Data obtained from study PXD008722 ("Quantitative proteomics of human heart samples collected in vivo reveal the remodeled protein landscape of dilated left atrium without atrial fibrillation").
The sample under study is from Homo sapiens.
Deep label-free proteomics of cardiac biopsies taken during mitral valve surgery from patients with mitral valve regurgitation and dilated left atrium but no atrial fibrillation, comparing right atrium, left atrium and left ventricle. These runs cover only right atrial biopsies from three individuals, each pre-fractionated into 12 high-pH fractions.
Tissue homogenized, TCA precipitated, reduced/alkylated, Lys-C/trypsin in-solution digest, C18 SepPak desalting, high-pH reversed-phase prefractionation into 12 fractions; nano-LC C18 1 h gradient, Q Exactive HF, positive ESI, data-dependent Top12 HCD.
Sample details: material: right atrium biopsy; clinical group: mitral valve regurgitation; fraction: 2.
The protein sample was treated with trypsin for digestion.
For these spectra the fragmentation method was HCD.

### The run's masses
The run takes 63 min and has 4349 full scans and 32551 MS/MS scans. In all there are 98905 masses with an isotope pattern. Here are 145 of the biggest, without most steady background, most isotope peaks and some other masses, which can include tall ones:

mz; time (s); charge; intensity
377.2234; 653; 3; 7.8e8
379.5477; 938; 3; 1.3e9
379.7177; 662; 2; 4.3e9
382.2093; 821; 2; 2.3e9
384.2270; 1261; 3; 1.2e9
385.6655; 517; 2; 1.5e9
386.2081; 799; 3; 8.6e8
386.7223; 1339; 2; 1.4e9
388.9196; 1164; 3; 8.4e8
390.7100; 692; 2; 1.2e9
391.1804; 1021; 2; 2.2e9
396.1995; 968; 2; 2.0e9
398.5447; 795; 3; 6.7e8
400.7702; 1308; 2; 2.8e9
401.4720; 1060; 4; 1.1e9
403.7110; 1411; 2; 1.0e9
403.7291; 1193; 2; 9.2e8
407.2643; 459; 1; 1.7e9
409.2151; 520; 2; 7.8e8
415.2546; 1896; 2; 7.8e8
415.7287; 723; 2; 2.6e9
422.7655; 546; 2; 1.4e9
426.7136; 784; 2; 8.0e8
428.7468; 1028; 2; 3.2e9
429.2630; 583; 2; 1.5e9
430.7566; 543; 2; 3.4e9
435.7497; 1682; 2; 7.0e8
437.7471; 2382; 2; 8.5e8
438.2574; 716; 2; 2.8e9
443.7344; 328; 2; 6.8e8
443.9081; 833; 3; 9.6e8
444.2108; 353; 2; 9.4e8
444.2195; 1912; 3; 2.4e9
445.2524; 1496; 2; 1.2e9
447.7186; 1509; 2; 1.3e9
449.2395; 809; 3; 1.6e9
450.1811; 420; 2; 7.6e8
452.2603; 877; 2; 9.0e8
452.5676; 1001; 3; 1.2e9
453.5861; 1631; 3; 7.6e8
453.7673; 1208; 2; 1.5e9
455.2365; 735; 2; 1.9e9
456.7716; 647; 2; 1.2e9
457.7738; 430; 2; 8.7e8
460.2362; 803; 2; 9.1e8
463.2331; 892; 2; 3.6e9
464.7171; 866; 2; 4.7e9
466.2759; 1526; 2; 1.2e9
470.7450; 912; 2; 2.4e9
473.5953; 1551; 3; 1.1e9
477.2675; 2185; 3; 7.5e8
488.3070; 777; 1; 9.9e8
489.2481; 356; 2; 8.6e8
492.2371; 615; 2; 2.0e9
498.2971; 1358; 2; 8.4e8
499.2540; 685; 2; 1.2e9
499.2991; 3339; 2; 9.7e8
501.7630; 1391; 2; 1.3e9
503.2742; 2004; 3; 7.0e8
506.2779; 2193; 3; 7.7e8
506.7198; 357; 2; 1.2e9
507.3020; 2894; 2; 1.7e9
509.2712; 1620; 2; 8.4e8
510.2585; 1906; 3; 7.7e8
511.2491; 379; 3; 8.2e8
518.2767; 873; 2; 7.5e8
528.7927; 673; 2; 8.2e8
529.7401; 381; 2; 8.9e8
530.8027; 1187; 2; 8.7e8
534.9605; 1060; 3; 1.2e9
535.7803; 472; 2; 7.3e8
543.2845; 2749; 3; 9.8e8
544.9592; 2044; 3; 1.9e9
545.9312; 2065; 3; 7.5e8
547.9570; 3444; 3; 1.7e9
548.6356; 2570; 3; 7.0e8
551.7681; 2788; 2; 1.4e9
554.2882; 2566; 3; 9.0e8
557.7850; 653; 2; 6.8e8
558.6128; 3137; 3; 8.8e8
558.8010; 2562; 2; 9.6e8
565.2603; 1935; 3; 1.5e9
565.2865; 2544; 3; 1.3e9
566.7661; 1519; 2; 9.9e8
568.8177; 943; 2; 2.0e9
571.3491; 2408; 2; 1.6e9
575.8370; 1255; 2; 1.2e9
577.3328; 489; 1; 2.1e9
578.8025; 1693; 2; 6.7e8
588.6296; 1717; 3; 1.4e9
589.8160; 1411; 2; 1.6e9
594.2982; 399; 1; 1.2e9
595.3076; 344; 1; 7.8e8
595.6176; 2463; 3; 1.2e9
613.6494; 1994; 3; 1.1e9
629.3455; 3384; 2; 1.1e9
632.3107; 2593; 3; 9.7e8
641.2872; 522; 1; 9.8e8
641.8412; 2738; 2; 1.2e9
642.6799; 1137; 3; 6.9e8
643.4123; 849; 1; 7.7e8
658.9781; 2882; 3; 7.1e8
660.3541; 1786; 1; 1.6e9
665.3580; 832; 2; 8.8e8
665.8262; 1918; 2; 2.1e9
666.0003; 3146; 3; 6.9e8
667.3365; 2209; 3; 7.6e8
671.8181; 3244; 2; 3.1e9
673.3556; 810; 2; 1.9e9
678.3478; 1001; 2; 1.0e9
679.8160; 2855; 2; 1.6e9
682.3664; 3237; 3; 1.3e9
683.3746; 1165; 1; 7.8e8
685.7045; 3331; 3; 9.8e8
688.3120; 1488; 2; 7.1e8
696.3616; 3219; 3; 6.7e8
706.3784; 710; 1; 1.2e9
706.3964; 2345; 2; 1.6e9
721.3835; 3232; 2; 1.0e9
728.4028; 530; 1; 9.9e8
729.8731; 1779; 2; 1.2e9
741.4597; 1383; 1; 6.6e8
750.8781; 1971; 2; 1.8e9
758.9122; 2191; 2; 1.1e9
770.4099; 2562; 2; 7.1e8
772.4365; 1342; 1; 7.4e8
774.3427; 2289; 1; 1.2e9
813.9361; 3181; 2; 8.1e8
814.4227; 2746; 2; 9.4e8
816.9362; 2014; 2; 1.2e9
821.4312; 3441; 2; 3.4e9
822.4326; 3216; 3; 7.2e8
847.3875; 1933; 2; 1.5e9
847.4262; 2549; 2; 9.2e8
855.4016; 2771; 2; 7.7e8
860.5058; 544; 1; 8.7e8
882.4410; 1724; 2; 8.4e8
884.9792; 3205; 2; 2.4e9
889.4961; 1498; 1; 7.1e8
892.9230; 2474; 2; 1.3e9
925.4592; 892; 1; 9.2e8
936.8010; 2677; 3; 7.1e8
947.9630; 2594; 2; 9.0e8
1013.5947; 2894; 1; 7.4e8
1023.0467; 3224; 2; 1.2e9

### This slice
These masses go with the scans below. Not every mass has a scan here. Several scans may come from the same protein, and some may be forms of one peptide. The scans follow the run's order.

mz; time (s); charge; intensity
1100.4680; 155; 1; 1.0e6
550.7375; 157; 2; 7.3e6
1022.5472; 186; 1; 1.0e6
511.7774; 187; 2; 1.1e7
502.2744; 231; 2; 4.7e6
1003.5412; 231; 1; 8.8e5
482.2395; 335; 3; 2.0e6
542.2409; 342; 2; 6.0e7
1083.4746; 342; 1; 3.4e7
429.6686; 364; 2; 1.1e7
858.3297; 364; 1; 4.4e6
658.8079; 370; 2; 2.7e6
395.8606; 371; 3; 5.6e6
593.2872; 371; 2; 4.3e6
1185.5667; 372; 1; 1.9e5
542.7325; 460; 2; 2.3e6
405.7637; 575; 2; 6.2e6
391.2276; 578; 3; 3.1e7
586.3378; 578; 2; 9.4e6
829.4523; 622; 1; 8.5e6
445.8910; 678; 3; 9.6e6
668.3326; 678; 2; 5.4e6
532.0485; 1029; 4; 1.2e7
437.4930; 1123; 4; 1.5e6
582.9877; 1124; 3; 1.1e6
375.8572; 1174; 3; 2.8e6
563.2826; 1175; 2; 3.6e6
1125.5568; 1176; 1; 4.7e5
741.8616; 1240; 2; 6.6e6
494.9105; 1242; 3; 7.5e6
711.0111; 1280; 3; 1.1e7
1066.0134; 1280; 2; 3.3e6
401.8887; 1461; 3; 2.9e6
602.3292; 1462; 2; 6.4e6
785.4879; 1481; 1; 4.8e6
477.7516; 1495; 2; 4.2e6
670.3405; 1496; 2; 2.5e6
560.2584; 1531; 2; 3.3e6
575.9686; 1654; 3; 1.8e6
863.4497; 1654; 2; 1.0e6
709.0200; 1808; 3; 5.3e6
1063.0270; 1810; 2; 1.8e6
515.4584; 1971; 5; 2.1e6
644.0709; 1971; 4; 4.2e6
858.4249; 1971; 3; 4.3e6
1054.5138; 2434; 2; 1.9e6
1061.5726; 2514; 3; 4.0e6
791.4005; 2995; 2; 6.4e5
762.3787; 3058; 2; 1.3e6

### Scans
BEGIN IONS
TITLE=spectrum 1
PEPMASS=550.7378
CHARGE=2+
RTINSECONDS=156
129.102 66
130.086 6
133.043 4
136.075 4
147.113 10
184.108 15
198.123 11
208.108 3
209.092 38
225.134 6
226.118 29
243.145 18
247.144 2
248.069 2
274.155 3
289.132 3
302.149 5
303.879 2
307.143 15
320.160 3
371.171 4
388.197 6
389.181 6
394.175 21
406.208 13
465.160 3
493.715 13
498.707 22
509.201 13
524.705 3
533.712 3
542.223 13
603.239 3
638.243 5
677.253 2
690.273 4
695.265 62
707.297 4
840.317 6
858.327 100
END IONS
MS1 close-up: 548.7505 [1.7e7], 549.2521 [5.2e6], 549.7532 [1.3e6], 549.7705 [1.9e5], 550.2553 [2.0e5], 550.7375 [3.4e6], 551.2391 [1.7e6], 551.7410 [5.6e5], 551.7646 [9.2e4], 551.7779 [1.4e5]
Peak labels: 858.327: y7, 129.102: y1-H2O, 695.265: y6, 226.118: b2-NH3, 394.175: y3, 243.145: b2, 307.143: y2, 509.201: y4, 493.715: y8²⁺, 542.223: prec-NH3²⁺, 406.208: b3, 147.113: y1, 389.181: b3-NH3, 225.134: b2-H2O, 130.086: y1-NH3, 840.317: y7-H2O, 388.197: b3-H2O, 638.243: y5, 133.043: Imm-C(cam), 136.075: Imm-Y, 707.297: b6, 690.273: b6-NH3, 289.132: y2-H2O, 465.160: internal YGED, 677.253: y6-H2O, 248.069: internal SC[Carbamidomethyl]
Matches:
1. NKYGEDSC[Carbamidomethyl]K | 0.99

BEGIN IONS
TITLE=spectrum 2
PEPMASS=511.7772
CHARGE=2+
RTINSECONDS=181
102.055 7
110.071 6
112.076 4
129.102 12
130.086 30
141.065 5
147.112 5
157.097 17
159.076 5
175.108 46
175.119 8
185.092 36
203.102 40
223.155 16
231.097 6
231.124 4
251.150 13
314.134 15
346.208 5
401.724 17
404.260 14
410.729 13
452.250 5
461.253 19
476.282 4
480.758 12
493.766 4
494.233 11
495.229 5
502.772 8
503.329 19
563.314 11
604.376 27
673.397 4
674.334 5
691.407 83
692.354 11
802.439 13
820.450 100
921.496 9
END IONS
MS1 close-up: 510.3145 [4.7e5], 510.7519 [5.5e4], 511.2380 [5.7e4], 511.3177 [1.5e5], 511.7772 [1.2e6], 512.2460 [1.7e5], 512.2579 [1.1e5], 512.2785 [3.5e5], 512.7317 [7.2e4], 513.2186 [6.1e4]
Peak labels: 820.450: y7, 691.407: y6, 175.108: a2, 203.102: b2, 185.092: b2-H2O, 130.086: y1-NH3, 604.376: y5, 503.329: y4, 461.253: y8²⁺, 401.724: y7-H2O²⁺, 314.134: b3-H2O, 404.260: y3, 410.729: y7²⁺, 802.439: y7-H2O, 129.102: y1-H2O, 921.496: y8, 502.772: prec-H2O²⁺, 102.055: Imm-E, 231.097: internal TE, 346.208: y6²⁺, 452.250: y8-H2O²⁺, 147.112: y1, 673.397: y6-H2O
Matches:
1. TTESTVTRK | 0.99

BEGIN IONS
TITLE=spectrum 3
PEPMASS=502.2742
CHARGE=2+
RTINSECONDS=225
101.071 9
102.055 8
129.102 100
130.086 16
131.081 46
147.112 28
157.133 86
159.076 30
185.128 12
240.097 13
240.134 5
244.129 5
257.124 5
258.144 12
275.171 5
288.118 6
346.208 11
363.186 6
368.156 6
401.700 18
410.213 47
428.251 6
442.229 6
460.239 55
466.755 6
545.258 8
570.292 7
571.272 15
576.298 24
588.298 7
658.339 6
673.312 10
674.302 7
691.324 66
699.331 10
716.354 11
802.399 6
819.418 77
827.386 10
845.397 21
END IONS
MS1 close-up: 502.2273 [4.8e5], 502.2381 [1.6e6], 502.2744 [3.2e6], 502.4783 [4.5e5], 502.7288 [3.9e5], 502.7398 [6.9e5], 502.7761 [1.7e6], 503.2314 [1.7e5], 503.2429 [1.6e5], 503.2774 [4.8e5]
Peak labels: 129.102: y1-H2O, 157.133: a2, 819.418: y7, 691.324: y6, 410.213: y7²⁺, 147.112: y1, 576.298: y5, 401.700: y7-NH3²⁺, 130.086: y1-NH3, 258.144: y2-NH3, 185.128: b2, 346.208: y3, 673.312: y6-H2O, 101.071: Imm-Q, 102.055: Imm-E, 674.302: y6-NH3, 466.755: y8²⁺, 802.399: y7-NH3, 428.251: b4, 658.339: b6, 244.129: internal KD, 275.171: y2
Matches:
1. AIKDTEAQK | 0.99
Looks chimeric with: SAEQQPSEK, charge 2, m/z 502.24; its peaks: 159.076: b2, 288.118: b3, 363.186: y3, 460.239: y4, 588.298: y5, 716.354: y6, 845.397: y7

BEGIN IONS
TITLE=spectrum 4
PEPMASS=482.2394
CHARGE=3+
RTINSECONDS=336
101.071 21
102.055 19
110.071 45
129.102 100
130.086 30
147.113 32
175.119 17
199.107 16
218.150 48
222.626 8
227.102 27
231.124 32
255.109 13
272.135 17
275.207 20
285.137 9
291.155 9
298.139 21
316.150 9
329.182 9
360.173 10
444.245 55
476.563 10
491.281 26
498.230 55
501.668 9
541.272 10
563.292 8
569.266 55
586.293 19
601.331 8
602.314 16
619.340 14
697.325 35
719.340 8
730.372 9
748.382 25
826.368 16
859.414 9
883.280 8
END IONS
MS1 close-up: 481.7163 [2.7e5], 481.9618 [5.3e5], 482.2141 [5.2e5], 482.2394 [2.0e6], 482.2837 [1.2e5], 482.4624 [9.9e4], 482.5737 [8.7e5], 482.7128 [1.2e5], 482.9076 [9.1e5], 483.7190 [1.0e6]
Peak labels: 129.102: y1-H2O, 569.266: b5, 498.230: b4, 697.325: b6, 147.113: y1, 130.086: y1-NH3, 227.102: internal PE, 491.281: y4, 748.382: y6, 298.139: internal PEA, 101.071: Imm-Q, 275.207: y2, 102.055: Imm-E, 272.135: b2, 602.314: y5-NH3, 826.368: b7, 199.107: internal PE-CO, 619.340: y5, 255.109: b2-NH3, 476.563: prec-NH3³⁺, 541.272: a5, 730.372: y6-H2O, 285.137: b5²⁺, 859.414: y7-NH3, 601.331: y5-H2O
Matches:
1. DRPEAQEQSEKK | 0.99

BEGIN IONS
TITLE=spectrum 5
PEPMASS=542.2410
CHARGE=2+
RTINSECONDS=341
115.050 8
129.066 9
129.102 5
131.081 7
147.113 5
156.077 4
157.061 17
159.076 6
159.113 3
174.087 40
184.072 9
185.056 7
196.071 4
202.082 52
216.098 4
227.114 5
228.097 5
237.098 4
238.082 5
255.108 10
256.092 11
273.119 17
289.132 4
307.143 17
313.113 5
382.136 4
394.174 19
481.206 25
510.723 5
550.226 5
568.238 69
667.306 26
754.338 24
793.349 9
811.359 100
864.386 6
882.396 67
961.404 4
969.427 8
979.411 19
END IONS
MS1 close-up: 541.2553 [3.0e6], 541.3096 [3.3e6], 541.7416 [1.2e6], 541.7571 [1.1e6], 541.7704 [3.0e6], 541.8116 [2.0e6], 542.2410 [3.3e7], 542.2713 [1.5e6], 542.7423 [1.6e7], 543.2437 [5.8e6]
Peak labels: 811.359: y8, 568.238: y5, 882.396: y9, 202.082: b2, 174.087: a2, 667.306: y6, 481.206: y4, 754.338: y7, 394.174: y3, 307.143: y2, 273.119: b3, 256.092: b3-NH3, 255.108: b3-H2O, 793.349: y8-H2O, 184.072: b2-H2O, 129.066: internal AG, 969.427: y10, 185.056: b2-NH3, 131.081: internal SA-CO, 159.076: internal SA, 864.386: y9-H2O, 147.113: y1, 313.113: b4-NH3, 129.102: y1-H2O, 550.226: y5-H2O, 289.132: y2-H2O, 216.098: internal SAG
Matches:
1. NSAGSVSSSC[Carbamidomethyl]K | 0.99

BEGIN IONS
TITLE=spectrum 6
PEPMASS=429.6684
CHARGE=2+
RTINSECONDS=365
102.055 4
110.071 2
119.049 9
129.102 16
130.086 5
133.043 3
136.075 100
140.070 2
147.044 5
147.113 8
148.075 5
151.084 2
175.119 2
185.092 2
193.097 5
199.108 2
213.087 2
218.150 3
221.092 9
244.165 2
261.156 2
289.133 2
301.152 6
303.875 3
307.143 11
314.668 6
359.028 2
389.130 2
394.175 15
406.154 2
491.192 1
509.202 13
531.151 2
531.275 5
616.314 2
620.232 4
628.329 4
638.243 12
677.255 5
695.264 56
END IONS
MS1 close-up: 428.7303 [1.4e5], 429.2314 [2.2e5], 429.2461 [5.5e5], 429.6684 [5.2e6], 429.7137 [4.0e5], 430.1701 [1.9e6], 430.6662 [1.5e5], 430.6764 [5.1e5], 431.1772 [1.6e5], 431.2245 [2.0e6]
Relative to scan 1, this peptide measures about 242.14 Da lighter. The peaks in common include that scan's y1, y2, y3, y4, y5 and y6.
Peak labels: 136.075: Imm-Y, 695.264: y6, 129.102: y1-H2O, 394.175: y3, 509.202: y4, 638.243: y5, 307.143: y2, 221.092: b2, 147.113: y1, 677.255: y6-H2O, 130.086: y1-NH3, 193.097: a2, 620.232: y5-H2O, 102.055: Imm-E, 133.043: Imm-C(cam), 289.133: y2-H2O, 389.130: internal GEDS, 491.192: y4-H2O
Matches:
1. YGEDSC[Carbamidomethyl]K | 0.99

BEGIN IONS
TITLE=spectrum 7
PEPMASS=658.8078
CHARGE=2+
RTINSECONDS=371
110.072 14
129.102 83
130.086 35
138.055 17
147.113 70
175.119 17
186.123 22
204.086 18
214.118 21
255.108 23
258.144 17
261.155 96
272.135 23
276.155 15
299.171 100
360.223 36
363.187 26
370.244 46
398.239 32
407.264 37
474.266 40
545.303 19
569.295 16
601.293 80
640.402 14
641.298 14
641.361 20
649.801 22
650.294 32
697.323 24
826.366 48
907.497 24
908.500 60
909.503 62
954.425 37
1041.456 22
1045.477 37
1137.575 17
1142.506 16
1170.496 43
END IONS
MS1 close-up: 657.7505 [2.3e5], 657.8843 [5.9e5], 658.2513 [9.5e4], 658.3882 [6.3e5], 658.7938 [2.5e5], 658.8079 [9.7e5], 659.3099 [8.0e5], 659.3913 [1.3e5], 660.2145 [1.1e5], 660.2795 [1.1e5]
Compared with scan 4, this peptide measures about 128.10 Da lighter. The peaks in common include that scan's b2, b6, b7 and y1. Moved by the same mass: that scan's y4 to 363.187 (y3 here).
Peak labels: 129.102: y1-H2O, 601.293: y10²⁺, 147.113: y1, 826.366: b7, 1170.496: b10, 1045.477: y9, 954.425: b8, 130.086: y1-NH3, 650.294: prec-NH3²⁺, 363.187: y3, 697.323: b6, 255.108: b2-NH3, 272.135: b2, 1041.456: b9, 649.801: prec-H2O²⁺, 258.144: y2-H2O, 1142.506: a10, 276.155: y2
Matches:
1. DRPEAQEQSEK | 0.99

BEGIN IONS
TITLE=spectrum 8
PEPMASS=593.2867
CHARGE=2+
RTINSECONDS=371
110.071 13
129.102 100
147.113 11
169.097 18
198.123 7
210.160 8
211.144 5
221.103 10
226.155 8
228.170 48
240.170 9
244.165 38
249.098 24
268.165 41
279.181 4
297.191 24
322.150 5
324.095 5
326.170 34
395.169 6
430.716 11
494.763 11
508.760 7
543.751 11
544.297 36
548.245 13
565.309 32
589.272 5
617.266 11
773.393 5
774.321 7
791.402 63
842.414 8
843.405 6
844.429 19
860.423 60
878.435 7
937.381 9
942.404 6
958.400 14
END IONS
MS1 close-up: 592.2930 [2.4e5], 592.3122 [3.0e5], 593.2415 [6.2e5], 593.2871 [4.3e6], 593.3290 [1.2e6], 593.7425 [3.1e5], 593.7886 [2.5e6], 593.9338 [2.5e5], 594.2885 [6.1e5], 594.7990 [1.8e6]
Peak labels: 129.102: y1-H2O, 791.402: y7, 860.423: y8-H3PO4, 228.170: b2, 244.165: y2, 544.297: prec-H3PO4²⁺, 565.309: y5, 297.191: b3-H3PO4, 844.429: b8-H3PO4, 958.400: y8, 110.071: Imm-H, 548.245: internal PEPSH, 494.763: y9-H3PO4²⁺, 543.751: y9²⁺, 430.716: y8-H3PO4²⁺, 147.113: y1, 210.160: b2-H2O, 226.155: y2-H2O, 395.169: b3, 942.404: b8, 322.150: internal PSH, 773.393: y7-H2O, 211.144: b2-NH3
Matches:
1. VKS[Phospho]PEPSHPK | 0.99

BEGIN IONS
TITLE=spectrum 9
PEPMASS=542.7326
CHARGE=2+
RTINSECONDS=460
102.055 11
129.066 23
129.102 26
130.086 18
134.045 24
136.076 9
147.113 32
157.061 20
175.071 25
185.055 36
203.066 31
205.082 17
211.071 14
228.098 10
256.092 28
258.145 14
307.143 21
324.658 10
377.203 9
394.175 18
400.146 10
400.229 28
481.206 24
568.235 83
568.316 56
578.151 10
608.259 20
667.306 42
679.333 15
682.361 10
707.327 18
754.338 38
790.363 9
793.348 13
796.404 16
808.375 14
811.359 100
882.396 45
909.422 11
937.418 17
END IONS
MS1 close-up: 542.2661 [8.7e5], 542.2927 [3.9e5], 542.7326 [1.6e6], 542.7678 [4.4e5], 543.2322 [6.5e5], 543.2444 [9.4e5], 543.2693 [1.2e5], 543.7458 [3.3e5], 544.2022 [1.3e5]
Against scan 5, this peptide measures about 0.98 Da heavier. The peaks in common include that scan's y2, y3, y4, y5, y6, y7, y8 and y9. Shifted by that mass: scan 5's b2 to 203.066.
Peak labels: 811.359: y8, 568.235: y5, 882.396: y9, 667.306: y6, 754.338: y7, 185.055: b2-H2O, 147.113: y1, 203.066: b2, 256.092: b3-H2O, 129.102: y1-H2O, 175.071: a2, 481.206: y4, 129.066: internal AG, 307.143: y2, 394.175: y3, 130.086: y1-NH3, 793.348: y8-H2O, 400.146: b5-H2O
Matches:
1. N[Deamidated]SAGSVSSSC[Carbamidomethyl]K | 0.98

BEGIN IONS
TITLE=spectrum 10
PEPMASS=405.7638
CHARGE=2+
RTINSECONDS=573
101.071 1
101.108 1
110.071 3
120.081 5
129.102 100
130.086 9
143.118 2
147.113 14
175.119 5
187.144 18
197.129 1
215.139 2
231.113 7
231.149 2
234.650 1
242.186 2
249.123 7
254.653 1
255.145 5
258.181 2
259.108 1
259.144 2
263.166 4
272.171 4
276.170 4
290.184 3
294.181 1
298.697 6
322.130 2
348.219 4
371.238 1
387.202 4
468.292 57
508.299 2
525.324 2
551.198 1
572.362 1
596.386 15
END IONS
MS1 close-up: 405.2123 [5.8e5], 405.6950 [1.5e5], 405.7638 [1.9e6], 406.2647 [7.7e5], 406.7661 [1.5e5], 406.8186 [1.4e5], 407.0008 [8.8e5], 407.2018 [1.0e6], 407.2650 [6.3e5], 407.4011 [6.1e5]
Peak labels: 468.292: y4, 187.144: a2, 596.386: y5, 298.697: y5²⁺, 255.145: y2-NH3, 175.119: y1, 272.171: y2, 290.184: y5-NH3²⁺, 215.139: b2, 294.181: internal PVP, 234.650: y4²⁺, 101.108: Imm-K, 371.238: y3, 197.129: b2-H2O
Matches:
1. TLKPVPR | 0.99

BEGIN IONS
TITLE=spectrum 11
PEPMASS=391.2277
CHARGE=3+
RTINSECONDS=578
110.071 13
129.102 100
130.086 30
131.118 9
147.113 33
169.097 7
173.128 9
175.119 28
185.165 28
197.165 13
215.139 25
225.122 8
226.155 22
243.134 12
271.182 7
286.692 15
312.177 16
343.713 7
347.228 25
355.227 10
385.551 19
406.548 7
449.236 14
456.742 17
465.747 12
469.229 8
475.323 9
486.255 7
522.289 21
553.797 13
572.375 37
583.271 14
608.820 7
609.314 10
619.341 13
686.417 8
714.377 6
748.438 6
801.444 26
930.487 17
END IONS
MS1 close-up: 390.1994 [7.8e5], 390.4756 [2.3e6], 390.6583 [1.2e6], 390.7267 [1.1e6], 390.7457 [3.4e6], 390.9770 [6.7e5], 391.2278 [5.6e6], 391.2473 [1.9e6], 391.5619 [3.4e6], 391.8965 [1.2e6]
Peak labels: 129.102: y1-H2O, 572.375: y5, 147.113: y1, 130.086: y1-NH3, 801.444: y7, 215.139: internal LE-CO, 347.228: y3, 226.155: internal PK, 522.289: y9²⁺, 385.551: prec-NH3³⁺, 456.742: b8²⁺, 930.487: y8, 286.692: y5²⁺, 583.271: b5-NH3, 243.134: internal LE, 465.747: y8²⁺, 475.323: y4, 225.122: internal LE-H2O, 469.229: b4-NH3, 686.417: y6, 486.255: b4, 343.713: y6²⁺
Matches:
1. KLEDNPKSLK | 0.99

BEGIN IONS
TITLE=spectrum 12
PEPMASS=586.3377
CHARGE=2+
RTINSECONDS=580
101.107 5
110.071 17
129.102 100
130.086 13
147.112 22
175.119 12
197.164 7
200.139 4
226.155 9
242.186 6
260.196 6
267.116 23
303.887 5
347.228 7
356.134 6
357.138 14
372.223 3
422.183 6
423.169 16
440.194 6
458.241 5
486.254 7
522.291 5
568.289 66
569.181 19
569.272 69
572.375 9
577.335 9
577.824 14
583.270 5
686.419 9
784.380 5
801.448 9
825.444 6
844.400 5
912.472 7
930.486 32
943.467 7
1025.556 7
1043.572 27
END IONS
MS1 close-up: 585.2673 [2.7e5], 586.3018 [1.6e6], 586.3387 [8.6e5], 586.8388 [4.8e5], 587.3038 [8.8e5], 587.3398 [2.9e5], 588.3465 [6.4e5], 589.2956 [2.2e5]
The same neutral mass as scan 11, in a different charge state and at about the same time. The peaks in common include scan 11's b4, y1, y3, y5, y6, y7, y8 and y9²⁺.
Peak labels: 129.102: y1-H2O, 930.486: y8, 1043.572: y9, 147.112: y1, 577.824: prec-NH3²⁺, 130.086: y1-NH3, 572.375: y5, 686.419: y6, 801.448: y7, 577.335: prec-H2O²⁺, 347.228: y3, 912.472: b8, 1025.556: b9, 486.254: b4, 825.444: b7, 242.186: b2, 260.196: y2, 583.270: b5-NH3, 101.107: a1, 522.291: y9²⁺
Matches:
1. KLEDNPKSLK | 0.99

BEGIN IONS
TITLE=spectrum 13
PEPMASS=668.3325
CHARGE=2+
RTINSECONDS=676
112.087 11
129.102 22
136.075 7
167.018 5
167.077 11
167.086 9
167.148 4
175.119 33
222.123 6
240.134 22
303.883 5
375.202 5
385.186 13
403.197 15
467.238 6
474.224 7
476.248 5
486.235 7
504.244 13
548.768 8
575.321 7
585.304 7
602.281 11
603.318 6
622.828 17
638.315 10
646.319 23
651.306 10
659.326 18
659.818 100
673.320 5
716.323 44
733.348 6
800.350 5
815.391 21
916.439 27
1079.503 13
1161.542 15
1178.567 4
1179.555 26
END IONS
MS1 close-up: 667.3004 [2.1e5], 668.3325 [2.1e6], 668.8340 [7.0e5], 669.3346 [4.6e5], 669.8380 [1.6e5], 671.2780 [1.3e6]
Peak labels: 659.818: prec-NH3²⁺, 716.323: y5-NH3, 175.119: y1, 916.439: y7-NH3, 240.134: b2, 815.391: y6-NH3, 659.326: prec-H2O²⁺, 1161.542: b9, 403.197: b3, 385.186: b3-H2O, 504.244: b4, 1079.503: y8-NH3, 602.281: y4-NH3, 112.087: Imm-R-NH3, 548.768: y8²⁺, 474.224: y3-NH3, 136.075: Imm-Y, 486.235: b4-H2O, 575.321: a5, 585.304: b5-H2O, 733.348: y5, 467.238: y7²⁺, 222.123: b2-H2O, 603.318: b5, 375.202: a3, 476.248: a4
Matches:
1. [Gln->pyro-Glu]-QKYTVNQC[Carbamidomethyl]RR | 0.99

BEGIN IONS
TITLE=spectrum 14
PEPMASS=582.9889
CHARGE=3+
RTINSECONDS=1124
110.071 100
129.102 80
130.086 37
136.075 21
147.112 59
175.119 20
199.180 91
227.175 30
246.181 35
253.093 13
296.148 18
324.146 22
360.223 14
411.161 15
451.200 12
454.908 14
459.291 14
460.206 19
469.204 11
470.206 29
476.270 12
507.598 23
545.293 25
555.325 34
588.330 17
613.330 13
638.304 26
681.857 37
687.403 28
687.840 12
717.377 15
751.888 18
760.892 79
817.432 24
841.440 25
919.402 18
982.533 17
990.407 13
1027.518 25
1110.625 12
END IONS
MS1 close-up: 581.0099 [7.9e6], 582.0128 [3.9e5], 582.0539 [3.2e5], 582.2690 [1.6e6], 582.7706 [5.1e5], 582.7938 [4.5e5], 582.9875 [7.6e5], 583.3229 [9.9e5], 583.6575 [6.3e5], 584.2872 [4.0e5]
Peak labels: 110.071: Imm-H, 199.180: a2, 129.102: y1-H2O, 760.892: y14²⁺, 147.112: y1, 130.086: y1-NH3, 681.857: y12²⁺, 246.181: y2, 227.175: b2, 687.403: y6, 545.293: y15³⁺, 817.432: y15²⁺, 507.598: y14³⁺, 751.888: y14-H2O²⁺, 982.533: y9, 588.330: y5, 717.377: y13²⁺, 411.161: internal SAHD, 459.291: y4, 360.223: y3, 253.093: internal HD, 613.330: y11²⁺, 1110.625: y10
Matches:
1. ILSAHDKGTHVEVNVK | 0.99

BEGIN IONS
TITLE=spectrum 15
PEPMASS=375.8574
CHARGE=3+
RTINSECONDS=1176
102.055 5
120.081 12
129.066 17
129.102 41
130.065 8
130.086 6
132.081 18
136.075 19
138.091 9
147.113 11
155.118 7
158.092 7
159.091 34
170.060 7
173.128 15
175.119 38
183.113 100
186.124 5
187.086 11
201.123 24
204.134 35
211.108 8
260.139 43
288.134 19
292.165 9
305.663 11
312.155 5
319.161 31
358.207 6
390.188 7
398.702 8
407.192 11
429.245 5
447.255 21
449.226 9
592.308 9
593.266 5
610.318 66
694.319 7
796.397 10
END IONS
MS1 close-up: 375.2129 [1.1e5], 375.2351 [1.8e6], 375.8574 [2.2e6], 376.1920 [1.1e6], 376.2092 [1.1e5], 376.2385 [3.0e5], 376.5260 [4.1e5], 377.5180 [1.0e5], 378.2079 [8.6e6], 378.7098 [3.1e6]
Peak labels: 610.318: y5, 260.139: internal TW-CO, 129.102: y1-H2O, 204.134: y2, 159.091: Imm-W, 319.161: y3, 201.123: a2, 447.255: y4, 136.075: Imm-Y, 288.134: internal TW, 407.192: internal YKD, 147.113: y1, 305.663: y5²⁺, 796.397: y6, 449.226: y7²⁺, 292.165: internal YK, 592.308: y5-H2O, 398.702: y6²⁺, 211.108: b2-H2O, 390.188: y6-NH3²⁺, 130.086: y1-NH3, 186.124: y2-H2O, 312.155: b3-H2O, 429.245: y4-H2O, 102.055: a1
Matches:
1. EVTWYKDGK | 0.99

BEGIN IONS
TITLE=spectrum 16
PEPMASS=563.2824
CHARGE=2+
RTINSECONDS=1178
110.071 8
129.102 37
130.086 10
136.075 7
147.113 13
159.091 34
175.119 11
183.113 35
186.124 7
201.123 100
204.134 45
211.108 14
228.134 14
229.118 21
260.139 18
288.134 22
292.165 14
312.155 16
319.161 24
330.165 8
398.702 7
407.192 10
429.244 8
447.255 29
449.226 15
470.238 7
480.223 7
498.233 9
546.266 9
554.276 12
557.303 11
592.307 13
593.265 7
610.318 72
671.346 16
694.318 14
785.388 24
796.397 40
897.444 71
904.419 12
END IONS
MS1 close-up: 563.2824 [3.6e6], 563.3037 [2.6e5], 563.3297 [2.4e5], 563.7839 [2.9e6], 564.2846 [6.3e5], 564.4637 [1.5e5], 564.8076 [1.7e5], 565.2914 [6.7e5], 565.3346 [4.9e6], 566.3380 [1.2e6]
Same neutral mass as scan 15, at another charge and at about the same time. Recurring here: scan 15's y1, y2, y3, y4, y5, y6, y6²⁺ and y7²⁺.
Peak labels: 201.123: a2, 610.318: y5, 897.444: y7, 204.134: y2, 796.397: y6, 129.102: y1-H2O, 159.091: Imm-W, 447.255: y4, 319.161: y3, 288.134: internal TW, 229.118: b2, 260.139: internal TW-CO, 312.155: b3-H2O, 449.226: y7²⁺, 292.165: internal YK, 211.108: b2-H2O, 592.307: y5-H2O, 147.113: y1, 554.276: prec-H2O²⁺, 904.419: b7-H2O, 407.192: internal YKD, 130.086: y1-NH3, 498.233: b4-H2O, 330.165: b3, 429.244: y4-H2O, 136.075: Imm-Y, 398.702: y6²⁺, 186.124: y2-H2O
Matches:
1. EVTWYKDGK | 0.99

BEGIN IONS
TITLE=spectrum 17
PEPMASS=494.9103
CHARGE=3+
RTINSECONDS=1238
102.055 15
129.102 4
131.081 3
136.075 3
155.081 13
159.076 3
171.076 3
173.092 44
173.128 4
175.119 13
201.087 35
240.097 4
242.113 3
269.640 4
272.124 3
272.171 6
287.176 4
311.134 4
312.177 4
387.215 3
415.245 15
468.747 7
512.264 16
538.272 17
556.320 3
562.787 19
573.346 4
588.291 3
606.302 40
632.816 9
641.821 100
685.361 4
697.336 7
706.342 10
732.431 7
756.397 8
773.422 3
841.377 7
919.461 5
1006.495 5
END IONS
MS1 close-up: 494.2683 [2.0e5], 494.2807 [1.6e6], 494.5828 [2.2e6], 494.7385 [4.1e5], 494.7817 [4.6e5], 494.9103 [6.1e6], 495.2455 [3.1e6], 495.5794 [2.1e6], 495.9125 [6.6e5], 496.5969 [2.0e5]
Peak labels: 641.821: y11²⁺, 173.092: a2, 606.302: y10²⁺, 201.087: b2, 562.787: y9²⁺, 512.264: y8²⁺, 102.055: Imm-E, 175.119: y1, 706.342: y12²⁺, 632.816: y11-H2O²⁺, 756.397: y6-NH3, 697.336: y12-H2O²⁺, 468.747: y7²⁺, 919.461: y7-NH3, 1006.495: y8-NH3, 685.361: y5-NH3, 573.346: y4, 287.176: y4²⁺, 136.075: Imm-Y, 159.076: internal AS, 773.422: y6, 131.081: internal AS-CO, 272.124: b3, 387.215: y6²⁺, 556.320: y4-NH3
Matches:
1. AEASTSYAELRER | 0.99

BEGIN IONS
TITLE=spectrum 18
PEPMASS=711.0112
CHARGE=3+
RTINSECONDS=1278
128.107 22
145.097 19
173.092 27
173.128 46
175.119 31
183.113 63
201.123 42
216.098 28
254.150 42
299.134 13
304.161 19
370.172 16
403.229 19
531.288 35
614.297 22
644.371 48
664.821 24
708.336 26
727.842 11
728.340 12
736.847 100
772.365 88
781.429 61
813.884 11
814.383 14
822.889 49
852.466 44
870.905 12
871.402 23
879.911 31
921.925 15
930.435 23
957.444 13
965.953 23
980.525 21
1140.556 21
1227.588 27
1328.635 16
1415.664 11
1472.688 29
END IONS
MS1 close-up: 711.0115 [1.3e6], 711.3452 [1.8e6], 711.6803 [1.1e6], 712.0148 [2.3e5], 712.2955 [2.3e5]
Peak labels: 736.847: y13²⁺, 772.365: y14²⁺, 183.113: b2-H2O, 781.429: y6, 822.889: y15²⁺, 644.371: y5, 173.128: a2, 852.466: y7, 254.150: b3-H2O, 201.123: b2, 531.288: y4, 879.911: y16²⁺, 175.119: y1, 1472.688: y13, 216.098: internal TN, 173.092: internal TA, 1227.588: y10, 708.336: y12²⁺, 664.821: y11²⁺, 965.953: y18²⁺, 871.402: y16-NH3²⁺, 930.435: y17²⁺, 614.297: y10²⁺, 1140.556: y9, 980.525: y8, 403.229: y3, 145.097: internal TA-CO, 304.161: y2, 1328.635: y11, 921.925: y17-NH3²⁺, 814.383: y15-NH3²⁺, 957.444: y18-NH3²⁺, 728.340: y13-NH3²⁺, 870.905: y16-H2O²⁺, 727.842: y13-H2O²⁺, 1415.664: y12, 813.884: y15-H2O²⁺
Matches:
1. VTATNTAGSTSC[Carbamidomethyl]QAHLQVER | 0.99

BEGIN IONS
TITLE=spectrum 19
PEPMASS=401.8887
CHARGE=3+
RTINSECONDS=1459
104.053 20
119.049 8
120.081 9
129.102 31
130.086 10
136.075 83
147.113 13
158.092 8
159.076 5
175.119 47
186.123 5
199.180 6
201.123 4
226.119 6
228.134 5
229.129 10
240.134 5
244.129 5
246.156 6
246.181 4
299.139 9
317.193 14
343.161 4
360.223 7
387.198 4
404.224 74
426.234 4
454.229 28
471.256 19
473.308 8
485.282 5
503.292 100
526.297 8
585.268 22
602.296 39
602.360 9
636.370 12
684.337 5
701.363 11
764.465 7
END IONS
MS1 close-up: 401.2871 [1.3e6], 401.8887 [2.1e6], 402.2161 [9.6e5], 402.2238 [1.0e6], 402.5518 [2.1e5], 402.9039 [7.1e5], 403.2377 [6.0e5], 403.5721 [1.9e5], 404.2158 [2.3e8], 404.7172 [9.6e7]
Peak labels: 503.292: y5, 404.224: y4, 175.119: y1, 602.296: b5, 454.229: b4-NH3, 585.268: b5-NH3, 104.053: Imm-M, 471.256: b4, 317.193: y3, 701.363: b6, 229.129: y2-NH3, 602.360: y6, 158.092: y1-NH3, 246.156: y2, 226.119: b2-H2O, 244.129: b2, 228.134: internal LN, 485.282: y5-H2O, 159.076: internal SA, 684.337: b6-NH3, 387.198: y4-NH3, 343.161: internal DLN
Matches:
1. KDLNMVVSAAR | 0.99

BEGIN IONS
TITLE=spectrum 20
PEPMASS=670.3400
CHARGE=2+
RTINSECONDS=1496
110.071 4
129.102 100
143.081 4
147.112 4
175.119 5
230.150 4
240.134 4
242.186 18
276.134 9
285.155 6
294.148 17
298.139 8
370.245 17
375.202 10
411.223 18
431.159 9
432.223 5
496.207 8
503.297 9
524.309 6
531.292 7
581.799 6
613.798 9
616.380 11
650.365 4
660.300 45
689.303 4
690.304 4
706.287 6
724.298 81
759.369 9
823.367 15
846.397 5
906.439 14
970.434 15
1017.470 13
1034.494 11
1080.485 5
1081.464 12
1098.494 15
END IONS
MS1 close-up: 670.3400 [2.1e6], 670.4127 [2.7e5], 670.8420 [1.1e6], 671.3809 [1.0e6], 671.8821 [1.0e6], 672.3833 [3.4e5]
Peak labels: 129.102: y1-H2O, 724.298: y6, 660.300: y6-CH4SO, 242.186: b2, 370.245: b3, 294.148: y2, 1098.494: y9, 823.367: y7, 970.434: y8, 906.439: y8-CH4SO, 1081.464: y9-NH3, 1034.494: y9-CH4SO, 616.380: b5, 375.202: internal QFV, 276.134: internal QF, 759.369: y7-CH4SO, 503.297: internal KQFV, 431.159: internal PMSD, 613.798: y10²⁺, 496.207: y4, 706.287: y6-H2O, 581.799: y10-CH4SO²⁺, 1080.485: y9-H2O, 147.112: y1, 230.150: y2-CH4SO
Matches:
1. IKQFVPMSDM[Oxidation]K | 0.99

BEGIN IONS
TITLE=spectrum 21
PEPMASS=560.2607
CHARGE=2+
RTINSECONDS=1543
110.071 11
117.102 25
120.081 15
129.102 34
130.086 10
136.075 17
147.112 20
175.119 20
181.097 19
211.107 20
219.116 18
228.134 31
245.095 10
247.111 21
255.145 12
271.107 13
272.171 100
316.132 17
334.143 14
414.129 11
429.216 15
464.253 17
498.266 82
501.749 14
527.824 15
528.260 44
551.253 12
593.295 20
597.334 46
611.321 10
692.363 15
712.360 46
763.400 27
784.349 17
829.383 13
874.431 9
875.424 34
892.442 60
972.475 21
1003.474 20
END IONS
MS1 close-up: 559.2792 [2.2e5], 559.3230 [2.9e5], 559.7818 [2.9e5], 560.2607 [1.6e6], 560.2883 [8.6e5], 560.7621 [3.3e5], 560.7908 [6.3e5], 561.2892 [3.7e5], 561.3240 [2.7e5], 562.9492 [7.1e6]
Peak labels: 272.171: y2, 498.266: y4, 597.334: y5, 712.360: y6, 528.260: prec-CH4SO²⁺, 875.424: y7, 972.475: y8, 175.119: y1, 181.097: b2-CH4SO, 136.075: Imm-Y, 784.349: b7-CH4SO, 255.145: y2-NH3, 551.253: prec-H2O²⁺, 245.095: b2
Matches:
1. M[Oxidation]PYDVPEPR | 0.99
Looks chimeric with: VQEAVESMVK, charge 2, m/z 560.29; its peaks: 147.112: y1, 228.134: b2, 464.253: y4, 593.295: y5, 692.363: y6, 763.400: y7, 892.442: y8

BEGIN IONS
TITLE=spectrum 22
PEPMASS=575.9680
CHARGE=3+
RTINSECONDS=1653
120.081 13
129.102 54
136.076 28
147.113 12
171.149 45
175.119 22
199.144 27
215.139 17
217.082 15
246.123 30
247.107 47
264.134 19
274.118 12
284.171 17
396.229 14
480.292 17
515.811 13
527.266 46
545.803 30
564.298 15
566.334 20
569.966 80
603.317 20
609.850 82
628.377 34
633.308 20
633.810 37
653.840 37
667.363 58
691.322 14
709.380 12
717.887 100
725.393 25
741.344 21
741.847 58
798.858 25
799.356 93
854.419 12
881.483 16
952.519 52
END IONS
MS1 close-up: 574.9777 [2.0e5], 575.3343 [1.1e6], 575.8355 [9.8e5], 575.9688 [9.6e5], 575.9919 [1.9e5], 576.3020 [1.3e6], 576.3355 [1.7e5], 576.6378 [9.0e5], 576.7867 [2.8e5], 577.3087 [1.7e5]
Peak labels: 717.887: y12²⁺, 609.850: y10²⁺, 569.966: prec-H2O³⁺, 667.363: y11²⁺, 129.102: y1-H2O, 628.377: y5, 136.076: Imm-Y, 566.334: y9²⁺, 264.134: a2, 120.081: Imm-F, 515.811: y8²⁺, 709.380: y12-NH3²⁺, 274.118: b2-H2O, 147.113: y1
Matches:
1. QYTDSTFRVPVERK | 0.99

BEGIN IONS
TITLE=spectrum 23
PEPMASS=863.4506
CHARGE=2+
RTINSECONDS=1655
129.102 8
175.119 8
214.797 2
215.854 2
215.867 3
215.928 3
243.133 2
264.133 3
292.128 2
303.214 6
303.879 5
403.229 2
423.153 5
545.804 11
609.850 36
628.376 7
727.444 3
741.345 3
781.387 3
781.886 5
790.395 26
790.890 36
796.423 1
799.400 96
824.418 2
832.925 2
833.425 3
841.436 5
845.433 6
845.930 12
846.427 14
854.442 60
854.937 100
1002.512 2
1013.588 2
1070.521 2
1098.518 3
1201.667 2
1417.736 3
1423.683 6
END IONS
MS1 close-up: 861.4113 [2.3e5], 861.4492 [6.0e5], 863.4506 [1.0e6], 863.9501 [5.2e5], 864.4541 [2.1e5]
Peak labels: 854.937: prec-NH3²⁺, 854.442: prec-H2O²⁺, 609.850: y10²⁺, 790.890: b13²⁺ isotope, 790.395: b13²⁺, 129.102: y1-H2O, 628.376: y5, 1423.683: b12, 303.214: y2, 781.886: b13-NH3²⁺, 781.387: b13-H2O²⁺, 1417.736: y12-NH3, 727.444: y6, 264.133: a2, 1098.518: b9, 292.128: b2, 1070.521: a9, 1201.667: y10-NH3, 1013.588: y8-NH3
Matches:
1. QYTDSTFRVPVERK | 0.90

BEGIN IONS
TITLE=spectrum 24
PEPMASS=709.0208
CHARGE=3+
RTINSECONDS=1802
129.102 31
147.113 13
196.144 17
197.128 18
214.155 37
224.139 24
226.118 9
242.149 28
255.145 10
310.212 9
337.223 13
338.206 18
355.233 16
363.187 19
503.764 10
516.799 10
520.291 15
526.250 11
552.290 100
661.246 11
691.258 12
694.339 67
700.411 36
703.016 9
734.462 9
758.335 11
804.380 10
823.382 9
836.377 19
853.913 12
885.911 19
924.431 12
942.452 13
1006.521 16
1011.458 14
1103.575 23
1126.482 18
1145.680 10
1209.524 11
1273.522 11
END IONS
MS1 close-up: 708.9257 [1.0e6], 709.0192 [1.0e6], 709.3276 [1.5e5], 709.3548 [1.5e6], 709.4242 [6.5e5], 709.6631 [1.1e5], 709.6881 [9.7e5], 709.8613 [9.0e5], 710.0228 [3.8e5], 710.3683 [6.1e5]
Peak labels: 694.339: y6, 214.155: a2, 129.102: y1-H2O, 242.149: b2, 224.139: b2-H2O, 836.377: y15²⁺, 885.911: y16²⁺, 363.187: y3, 338.206: b3-NH3, 1126.482: y10, 355.233: b3, 1011.458: y9, 942.452: y17²⁺, 147.113: y1, 337.223: b3-H2O, 853.913: y16-CH4SO²⁺, 924.431: y8, 1273.522: y11, 758.335: y13²⁺, 526.250: y4, 1209.524: y11-CH4SO, 804.380: y15-CH4SO²⁺, 823.382: y7, 703.016: prec-H2O³⁺
Matches:
1. QLIVGVNKM[Oxidation]DSTEPAYSEK | 0.99

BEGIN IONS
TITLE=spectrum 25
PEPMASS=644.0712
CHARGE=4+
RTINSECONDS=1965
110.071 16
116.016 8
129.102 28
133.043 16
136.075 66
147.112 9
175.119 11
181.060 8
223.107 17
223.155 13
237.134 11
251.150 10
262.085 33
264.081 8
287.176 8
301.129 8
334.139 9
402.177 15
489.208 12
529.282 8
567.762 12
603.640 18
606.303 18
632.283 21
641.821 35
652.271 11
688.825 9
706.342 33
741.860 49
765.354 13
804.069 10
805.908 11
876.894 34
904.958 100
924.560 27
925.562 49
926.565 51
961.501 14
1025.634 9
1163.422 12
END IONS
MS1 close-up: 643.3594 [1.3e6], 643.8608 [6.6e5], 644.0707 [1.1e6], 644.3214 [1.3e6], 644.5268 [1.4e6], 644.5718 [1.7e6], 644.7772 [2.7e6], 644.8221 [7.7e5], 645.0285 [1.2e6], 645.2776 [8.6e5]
Compared with scan 17, this peptide measures about 1090.55 Da heavier. Shared peaks include that scan's y1, y4²⁺, y10²⁺, y11²⁺ and y12²⁺.
Peak labels: 904.958: y16²⁺, 136.075: Imm-Y, 741.860: y13²⁺, 641.821: y11²⁺, 706.342: y12²⁺, 606.303: y10²⁺, 603.640: y16³⁺, 223.107: a2, 110.071: Imm-H, 402.177: internal TYH, 961.501: y17²⁺, 765.354: b6, 223.155: internal HI-CO, 489.208: internal STYH, 805.908: y14²⁺, 652.271: b5, 175.119: y1, 251.150: internal HI, 804.069: y21³⁺, 334.139: b3-H2O, 287.176: y4²⁺, 301.129: internal YH
Matches:
1. YSTYHIPTKAEASTSYAELRER | 0.90

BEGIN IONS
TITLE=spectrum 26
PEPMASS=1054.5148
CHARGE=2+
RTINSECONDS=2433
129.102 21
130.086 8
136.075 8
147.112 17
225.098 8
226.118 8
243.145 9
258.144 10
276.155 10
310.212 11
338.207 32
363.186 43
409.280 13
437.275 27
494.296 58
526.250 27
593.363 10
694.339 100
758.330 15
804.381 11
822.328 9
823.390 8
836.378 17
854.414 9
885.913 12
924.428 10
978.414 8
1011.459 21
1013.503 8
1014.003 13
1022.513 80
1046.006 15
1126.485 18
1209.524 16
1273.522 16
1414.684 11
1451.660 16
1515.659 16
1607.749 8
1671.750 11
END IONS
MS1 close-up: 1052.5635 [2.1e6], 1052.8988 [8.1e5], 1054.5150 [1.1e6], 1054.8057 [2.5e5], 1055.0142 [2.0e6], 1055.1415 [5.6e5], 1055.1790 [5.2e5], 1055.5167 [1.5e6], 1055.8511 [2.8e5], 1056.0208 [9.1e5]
Compared with scan 24, this peptide measures about 17.03 Da lighter. Recurring here: that scan's y6, y8, y9, y10, y11, y13²⁺, y15²⁺ and y16²⁺. Moved by the same mass: that scan's b3 to 338.207.
Peak labels: 694.339: y6, 1022.513: prec-CH4SO²⁺, 494.296: b5, 363.186: y3, 338.207: b3, 526.250: y4, 437.275: b4, 1011.459: y9, 129.102: y1-H2O, 1126.485: y10, 147.112: y1, 836.378: y15²⁺, 1515.659: y13, 1209.524: y11-CH4SO, 1273.522: y11, 1451.660: y13-CH4SO, 758.330: y13²⁺, 1046.006: prec-NH3²⁺, 409.280: a4, 885.913: y16²⁺, 804.381: y15-CH4SO²⁺, 1414.684: b13, 1671.750: y15, 310.212: a3, 276.155: y2, 593.363: b6, 258.144: y2-H2O, 924.428: y8, 243.145: internal NK, 1607.749: y15-CH4SO, 130.086: y1-NH3, 136.075: Imm-Y
Matches:
1. [Gln->pyro-Glu]-QLIVGVNKM[Oxidation]DSTEPAYSEK | 0.99

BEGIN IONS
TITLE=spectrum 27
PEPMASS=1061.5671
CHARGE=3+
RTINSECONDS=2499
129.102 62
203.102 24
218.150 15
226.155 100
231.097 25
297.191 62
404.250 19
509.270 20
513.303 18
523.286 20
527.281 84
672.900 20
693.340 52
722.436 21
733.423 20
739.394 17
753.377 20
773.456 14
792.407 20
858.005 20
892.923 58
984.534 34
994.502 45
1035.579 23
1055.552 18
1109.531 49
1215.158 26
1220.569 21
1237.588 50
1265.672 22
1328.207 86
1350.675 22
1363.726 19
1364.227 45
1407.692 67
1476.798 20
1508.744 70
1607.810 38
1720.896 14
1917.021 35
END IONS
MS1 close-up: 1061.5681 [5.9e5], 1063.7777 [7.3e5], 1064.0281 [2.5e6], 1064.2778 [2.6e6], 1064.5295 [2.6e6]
Peak labels: 226.155: internal PK, 1328.207: y26²⁺, 527.281: b5, 1508.744: y15, 1407.692: y14, 129.102: y1-H2O, 297.191: internal PKA, 693.340: y7, 1237.588: y12, 1109.531: y11, 994.502: y10, 1364.227: y27²⁺ isotope, 1607.810: y16, 1917.021: y19, 984.534: y29³⁺, 1215.158: y24²⁺, 231.097: b2, 203.102: a2, 1350.675: y13, 1265.672: b12, 1220.569: y12-NH3, 509.270: b5-H2O, 753.377: b7, 523.286: internal PKAPE, 792.407: y8, 1363.726: y27²⁺, 404.250: y4, 513.303: internal PISSK, 1055.552: prec-NH3³⁺, 218.150: y2, 1720.896: y17
Matches:
1. TEPKAPEPISSKPVIVTGLQDTTVSSDSVAK at M+1 | 0.99

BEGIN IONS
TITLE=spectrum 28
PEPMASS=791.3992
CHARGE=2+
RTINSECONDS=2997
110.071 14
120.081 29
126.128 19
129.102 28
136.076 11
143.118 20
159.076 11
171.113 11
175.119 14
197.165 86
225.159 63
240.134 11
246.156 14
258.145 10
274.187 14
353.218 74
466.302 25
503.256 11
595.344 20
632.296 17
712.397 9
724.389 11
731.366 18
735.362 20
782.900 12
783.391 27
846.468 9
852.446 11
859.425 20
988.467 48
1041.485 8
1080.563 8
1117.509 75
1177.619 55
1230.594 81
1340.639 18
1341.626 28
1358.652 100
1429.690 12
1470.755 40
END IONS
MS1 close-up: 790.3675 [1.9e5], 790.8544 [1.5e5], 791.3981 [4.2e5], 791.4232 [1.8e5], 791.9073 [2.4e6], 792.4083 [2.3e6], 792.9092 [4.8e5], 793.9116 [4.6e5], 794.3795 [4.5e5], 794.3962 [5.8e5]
Peak labels: 1177.619: y11, 120.081: Imm-F, 143.118: a2, 274.187: y2, 175.119: y1, 240.134: b3-H2O, 171.113: b2, 258.145: b3, 846.468: y8, 1080.563: y10
Matches:
1. AVSM[Oxidation]PSFSILGSDVR | 0.85

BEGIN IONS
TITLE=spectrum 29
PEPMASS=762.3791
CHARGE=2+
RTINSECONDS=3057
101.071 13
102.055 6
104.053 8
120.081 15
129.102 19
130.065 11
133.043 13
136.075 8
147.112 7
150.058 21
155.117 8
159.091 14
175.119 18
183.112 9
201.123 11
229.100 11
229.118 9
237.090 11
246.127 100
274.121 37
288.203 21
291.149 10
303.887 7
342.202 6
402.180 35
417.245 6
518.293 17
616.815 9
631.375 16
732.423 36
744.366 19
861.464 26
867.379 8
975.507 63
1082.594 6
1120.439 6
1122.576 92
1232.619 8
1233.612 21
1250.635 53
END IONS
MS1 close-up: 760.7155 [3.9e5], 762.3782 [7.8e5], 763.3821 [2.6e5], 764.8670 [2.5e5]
Peak labels: 246.127: a2, 1122.576: y9, 975.507: y8, 1250.635: y10, 274.121: b2, 732.423: y6, 402.180: b3, 861.464: y7, 1233.612: y10-NH3, 288.203: y2, 175.119: y1, 518.293: y4, 631.375: y5, 120.081: Imm-F, 133.043: a1, 101.071: Imm-Q, 616.815: y10-H2O²⁺, 1232.619: y10-H2O, 417.245: y3, 102.055: Imm-E
Matches:
1. C[Carbamidomethyl]LQFNETLTELR | 0.99

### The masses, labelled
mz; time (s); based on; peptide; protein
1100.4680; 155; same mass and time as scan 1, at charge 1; NKYGEDSC[Carbamidomethyl]K; TTN
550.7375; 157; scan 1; NKYGEDSC[Carbamidomethyl]K; TTN
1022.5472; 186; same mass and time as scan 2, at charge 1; TTESTVTRK; TTN
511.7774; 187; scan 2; TTESTVTRK; TTN
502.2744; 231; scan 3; AIKDTEAQK; TTN
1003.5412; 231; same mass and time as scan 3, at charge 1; AIKDTEAQK; TTN
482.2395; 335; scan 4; DRPEAQEQSEKK; LMOD3
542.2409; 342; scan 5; NSAGSVSSSC[Carbamidomethyl]K; TTN
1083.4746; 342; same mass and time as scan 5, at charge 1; NSAGSVSSSC[Carbamidomethyl]K; TTN
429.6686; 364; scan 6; YGEDSC[Carbamidomethyl]K; TTN
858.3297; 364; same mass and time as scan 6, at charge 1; YGEDSC[Carbamidomethyl]K; TTN
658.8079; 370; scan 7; DRPEAQEQSEK; LMOD3
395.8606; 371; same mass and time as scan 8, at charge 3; VKS[Phospho]PEPSHPK; TTN
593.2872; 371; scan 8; VKS[Phospho]PEPSHPK; TTN
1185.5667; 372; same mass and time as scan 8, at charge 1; VKS[Phospho]PEPSHPK; TTN
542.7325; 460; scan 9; N[Deamidated]SAGSVSSSC[Carbamidomethyl]K; TTN
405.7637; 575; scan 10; TLKPVPR; LMOD3
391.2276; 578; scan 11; KLEDNPKSLK; EEF1A2
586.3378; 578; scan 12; KLEDNPKSLK; EEF1A2
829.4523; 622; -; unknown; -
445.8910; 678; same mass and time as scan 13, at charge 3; [Gln->pyro-Glu]-QKYTVNQC[Carbamidomethyl]RR; CP
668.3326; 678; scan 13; [Gln->pyro-Glu]-QKYTVNQC[Carbamidomethyl]RR; CP
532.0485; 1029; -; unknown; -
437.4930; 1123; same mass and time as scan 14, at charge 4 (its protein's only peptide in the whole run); ILSAHDKGTHVEVNVK; NTN4 (rests on one peptide)
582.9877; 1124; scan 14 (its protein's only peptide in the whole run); ILSAHDKGTHVEVNVK; NTN4 (rests on one peptide)
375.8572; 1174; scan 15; EVTWYKDGK; TTN (or a close relative)
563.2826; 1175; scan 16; EVTWYKDGK; TTN (or a close relative)
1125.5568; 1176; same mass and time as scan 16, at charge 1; EVTWYKDGK; TTN (or a close relative)
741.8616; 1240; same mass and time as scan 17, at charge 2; AEASTSYAELRER; TTN
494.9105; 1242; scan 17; AEASTSYAELRER; TTN
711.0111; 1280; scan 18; VTATNTAGSTSC[Carbamidomethyl]QAHLQVER; TTN
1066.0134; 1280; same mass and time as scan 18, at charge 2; VTATNTAGSTSC[Carbamidomethyl]QAHLQVER; TTN
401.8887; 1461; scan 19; KDLNMVVSAAR; TTN
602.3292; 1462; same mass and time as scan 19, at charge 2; KDLNMVVSAAR; TTN
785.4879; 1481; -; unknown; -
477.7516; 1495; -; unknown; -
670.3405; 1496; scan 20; IKQFVPMSDM[Oxidation]K; TTN
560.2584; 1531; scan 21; M[Oxidation]PYDVPEPR; TTN
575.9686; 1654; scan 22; QYTDSTFRVPVERK; CP
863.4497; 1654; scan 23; QYTDSTFRVPVERK; CP
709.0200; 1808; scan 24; QLIVGVNKM[Oxidation]DSTEPAYSEK; EEF1A2
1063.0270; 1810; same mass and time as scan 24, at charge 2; QLIVGVNKM[Oxidation]DSTEPAYSEK; EEF1A2
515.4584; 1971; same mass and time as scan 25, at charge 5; YSTYHIPTKAEASTSYAELRER; TTN
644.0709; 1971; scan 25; YSTYHIPTKAEASTSYAELRER; TTN
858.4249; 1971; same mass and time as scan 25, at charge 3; YSTYHIPTKAEASTSYAELRER; TTN
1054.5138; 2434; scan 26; [Gln->pyro-Glu]-QLIVGVNKM[Oxidation]DSTEPAYSEK; EEF1A2
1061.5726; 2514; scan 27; TEPKAPEPISSKPVIVTGLQDTTVSSDSVAK at M+1; TTN
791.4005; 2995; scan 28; AVSM[Oxidation]PSFSILGSDVR; APOB
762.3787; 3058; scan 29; C[Carbamidomethyl]LQFNETLTELR; LMOD3

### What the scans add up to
- Scans 1, 2, 3, 5, 6, 8, 9, 15, 16, 17, 18, 19, 20, 21, 25 and 27: 14 peptides of Titin (TTN, Q8WZ42). These scans cover residues 32459-32469, 32696-32704, 32795-32814, 32897-32905, 32918-32928, 33087-33108, 33612-33621, 33675-33683, 33758-33797, 33855-33865 and 33870-33878 of its 34350 residues. 1 of the peptides could also come from a close relative.
- Scans 4, 7, 10 and 29: 4 peptides of Leiomodin-3 (LMOD3, Q0VAK6). These scans cover residues 201-212, 333-344 and 517-523 of its 560 residues.
- Scans 11, 12, 24 and 26: 2 peptides of Elongation factor 1-alpha 2 (EEF1A2, Q05639). These scans cover residues 147-165 and 386-395 of its 463 residues.
- Scans 13, 22 and 23: 2 peptides of Ceruloplasmin (CP, P00450). These scans cover residues 711-720 and 786-799 of its 1065 residues.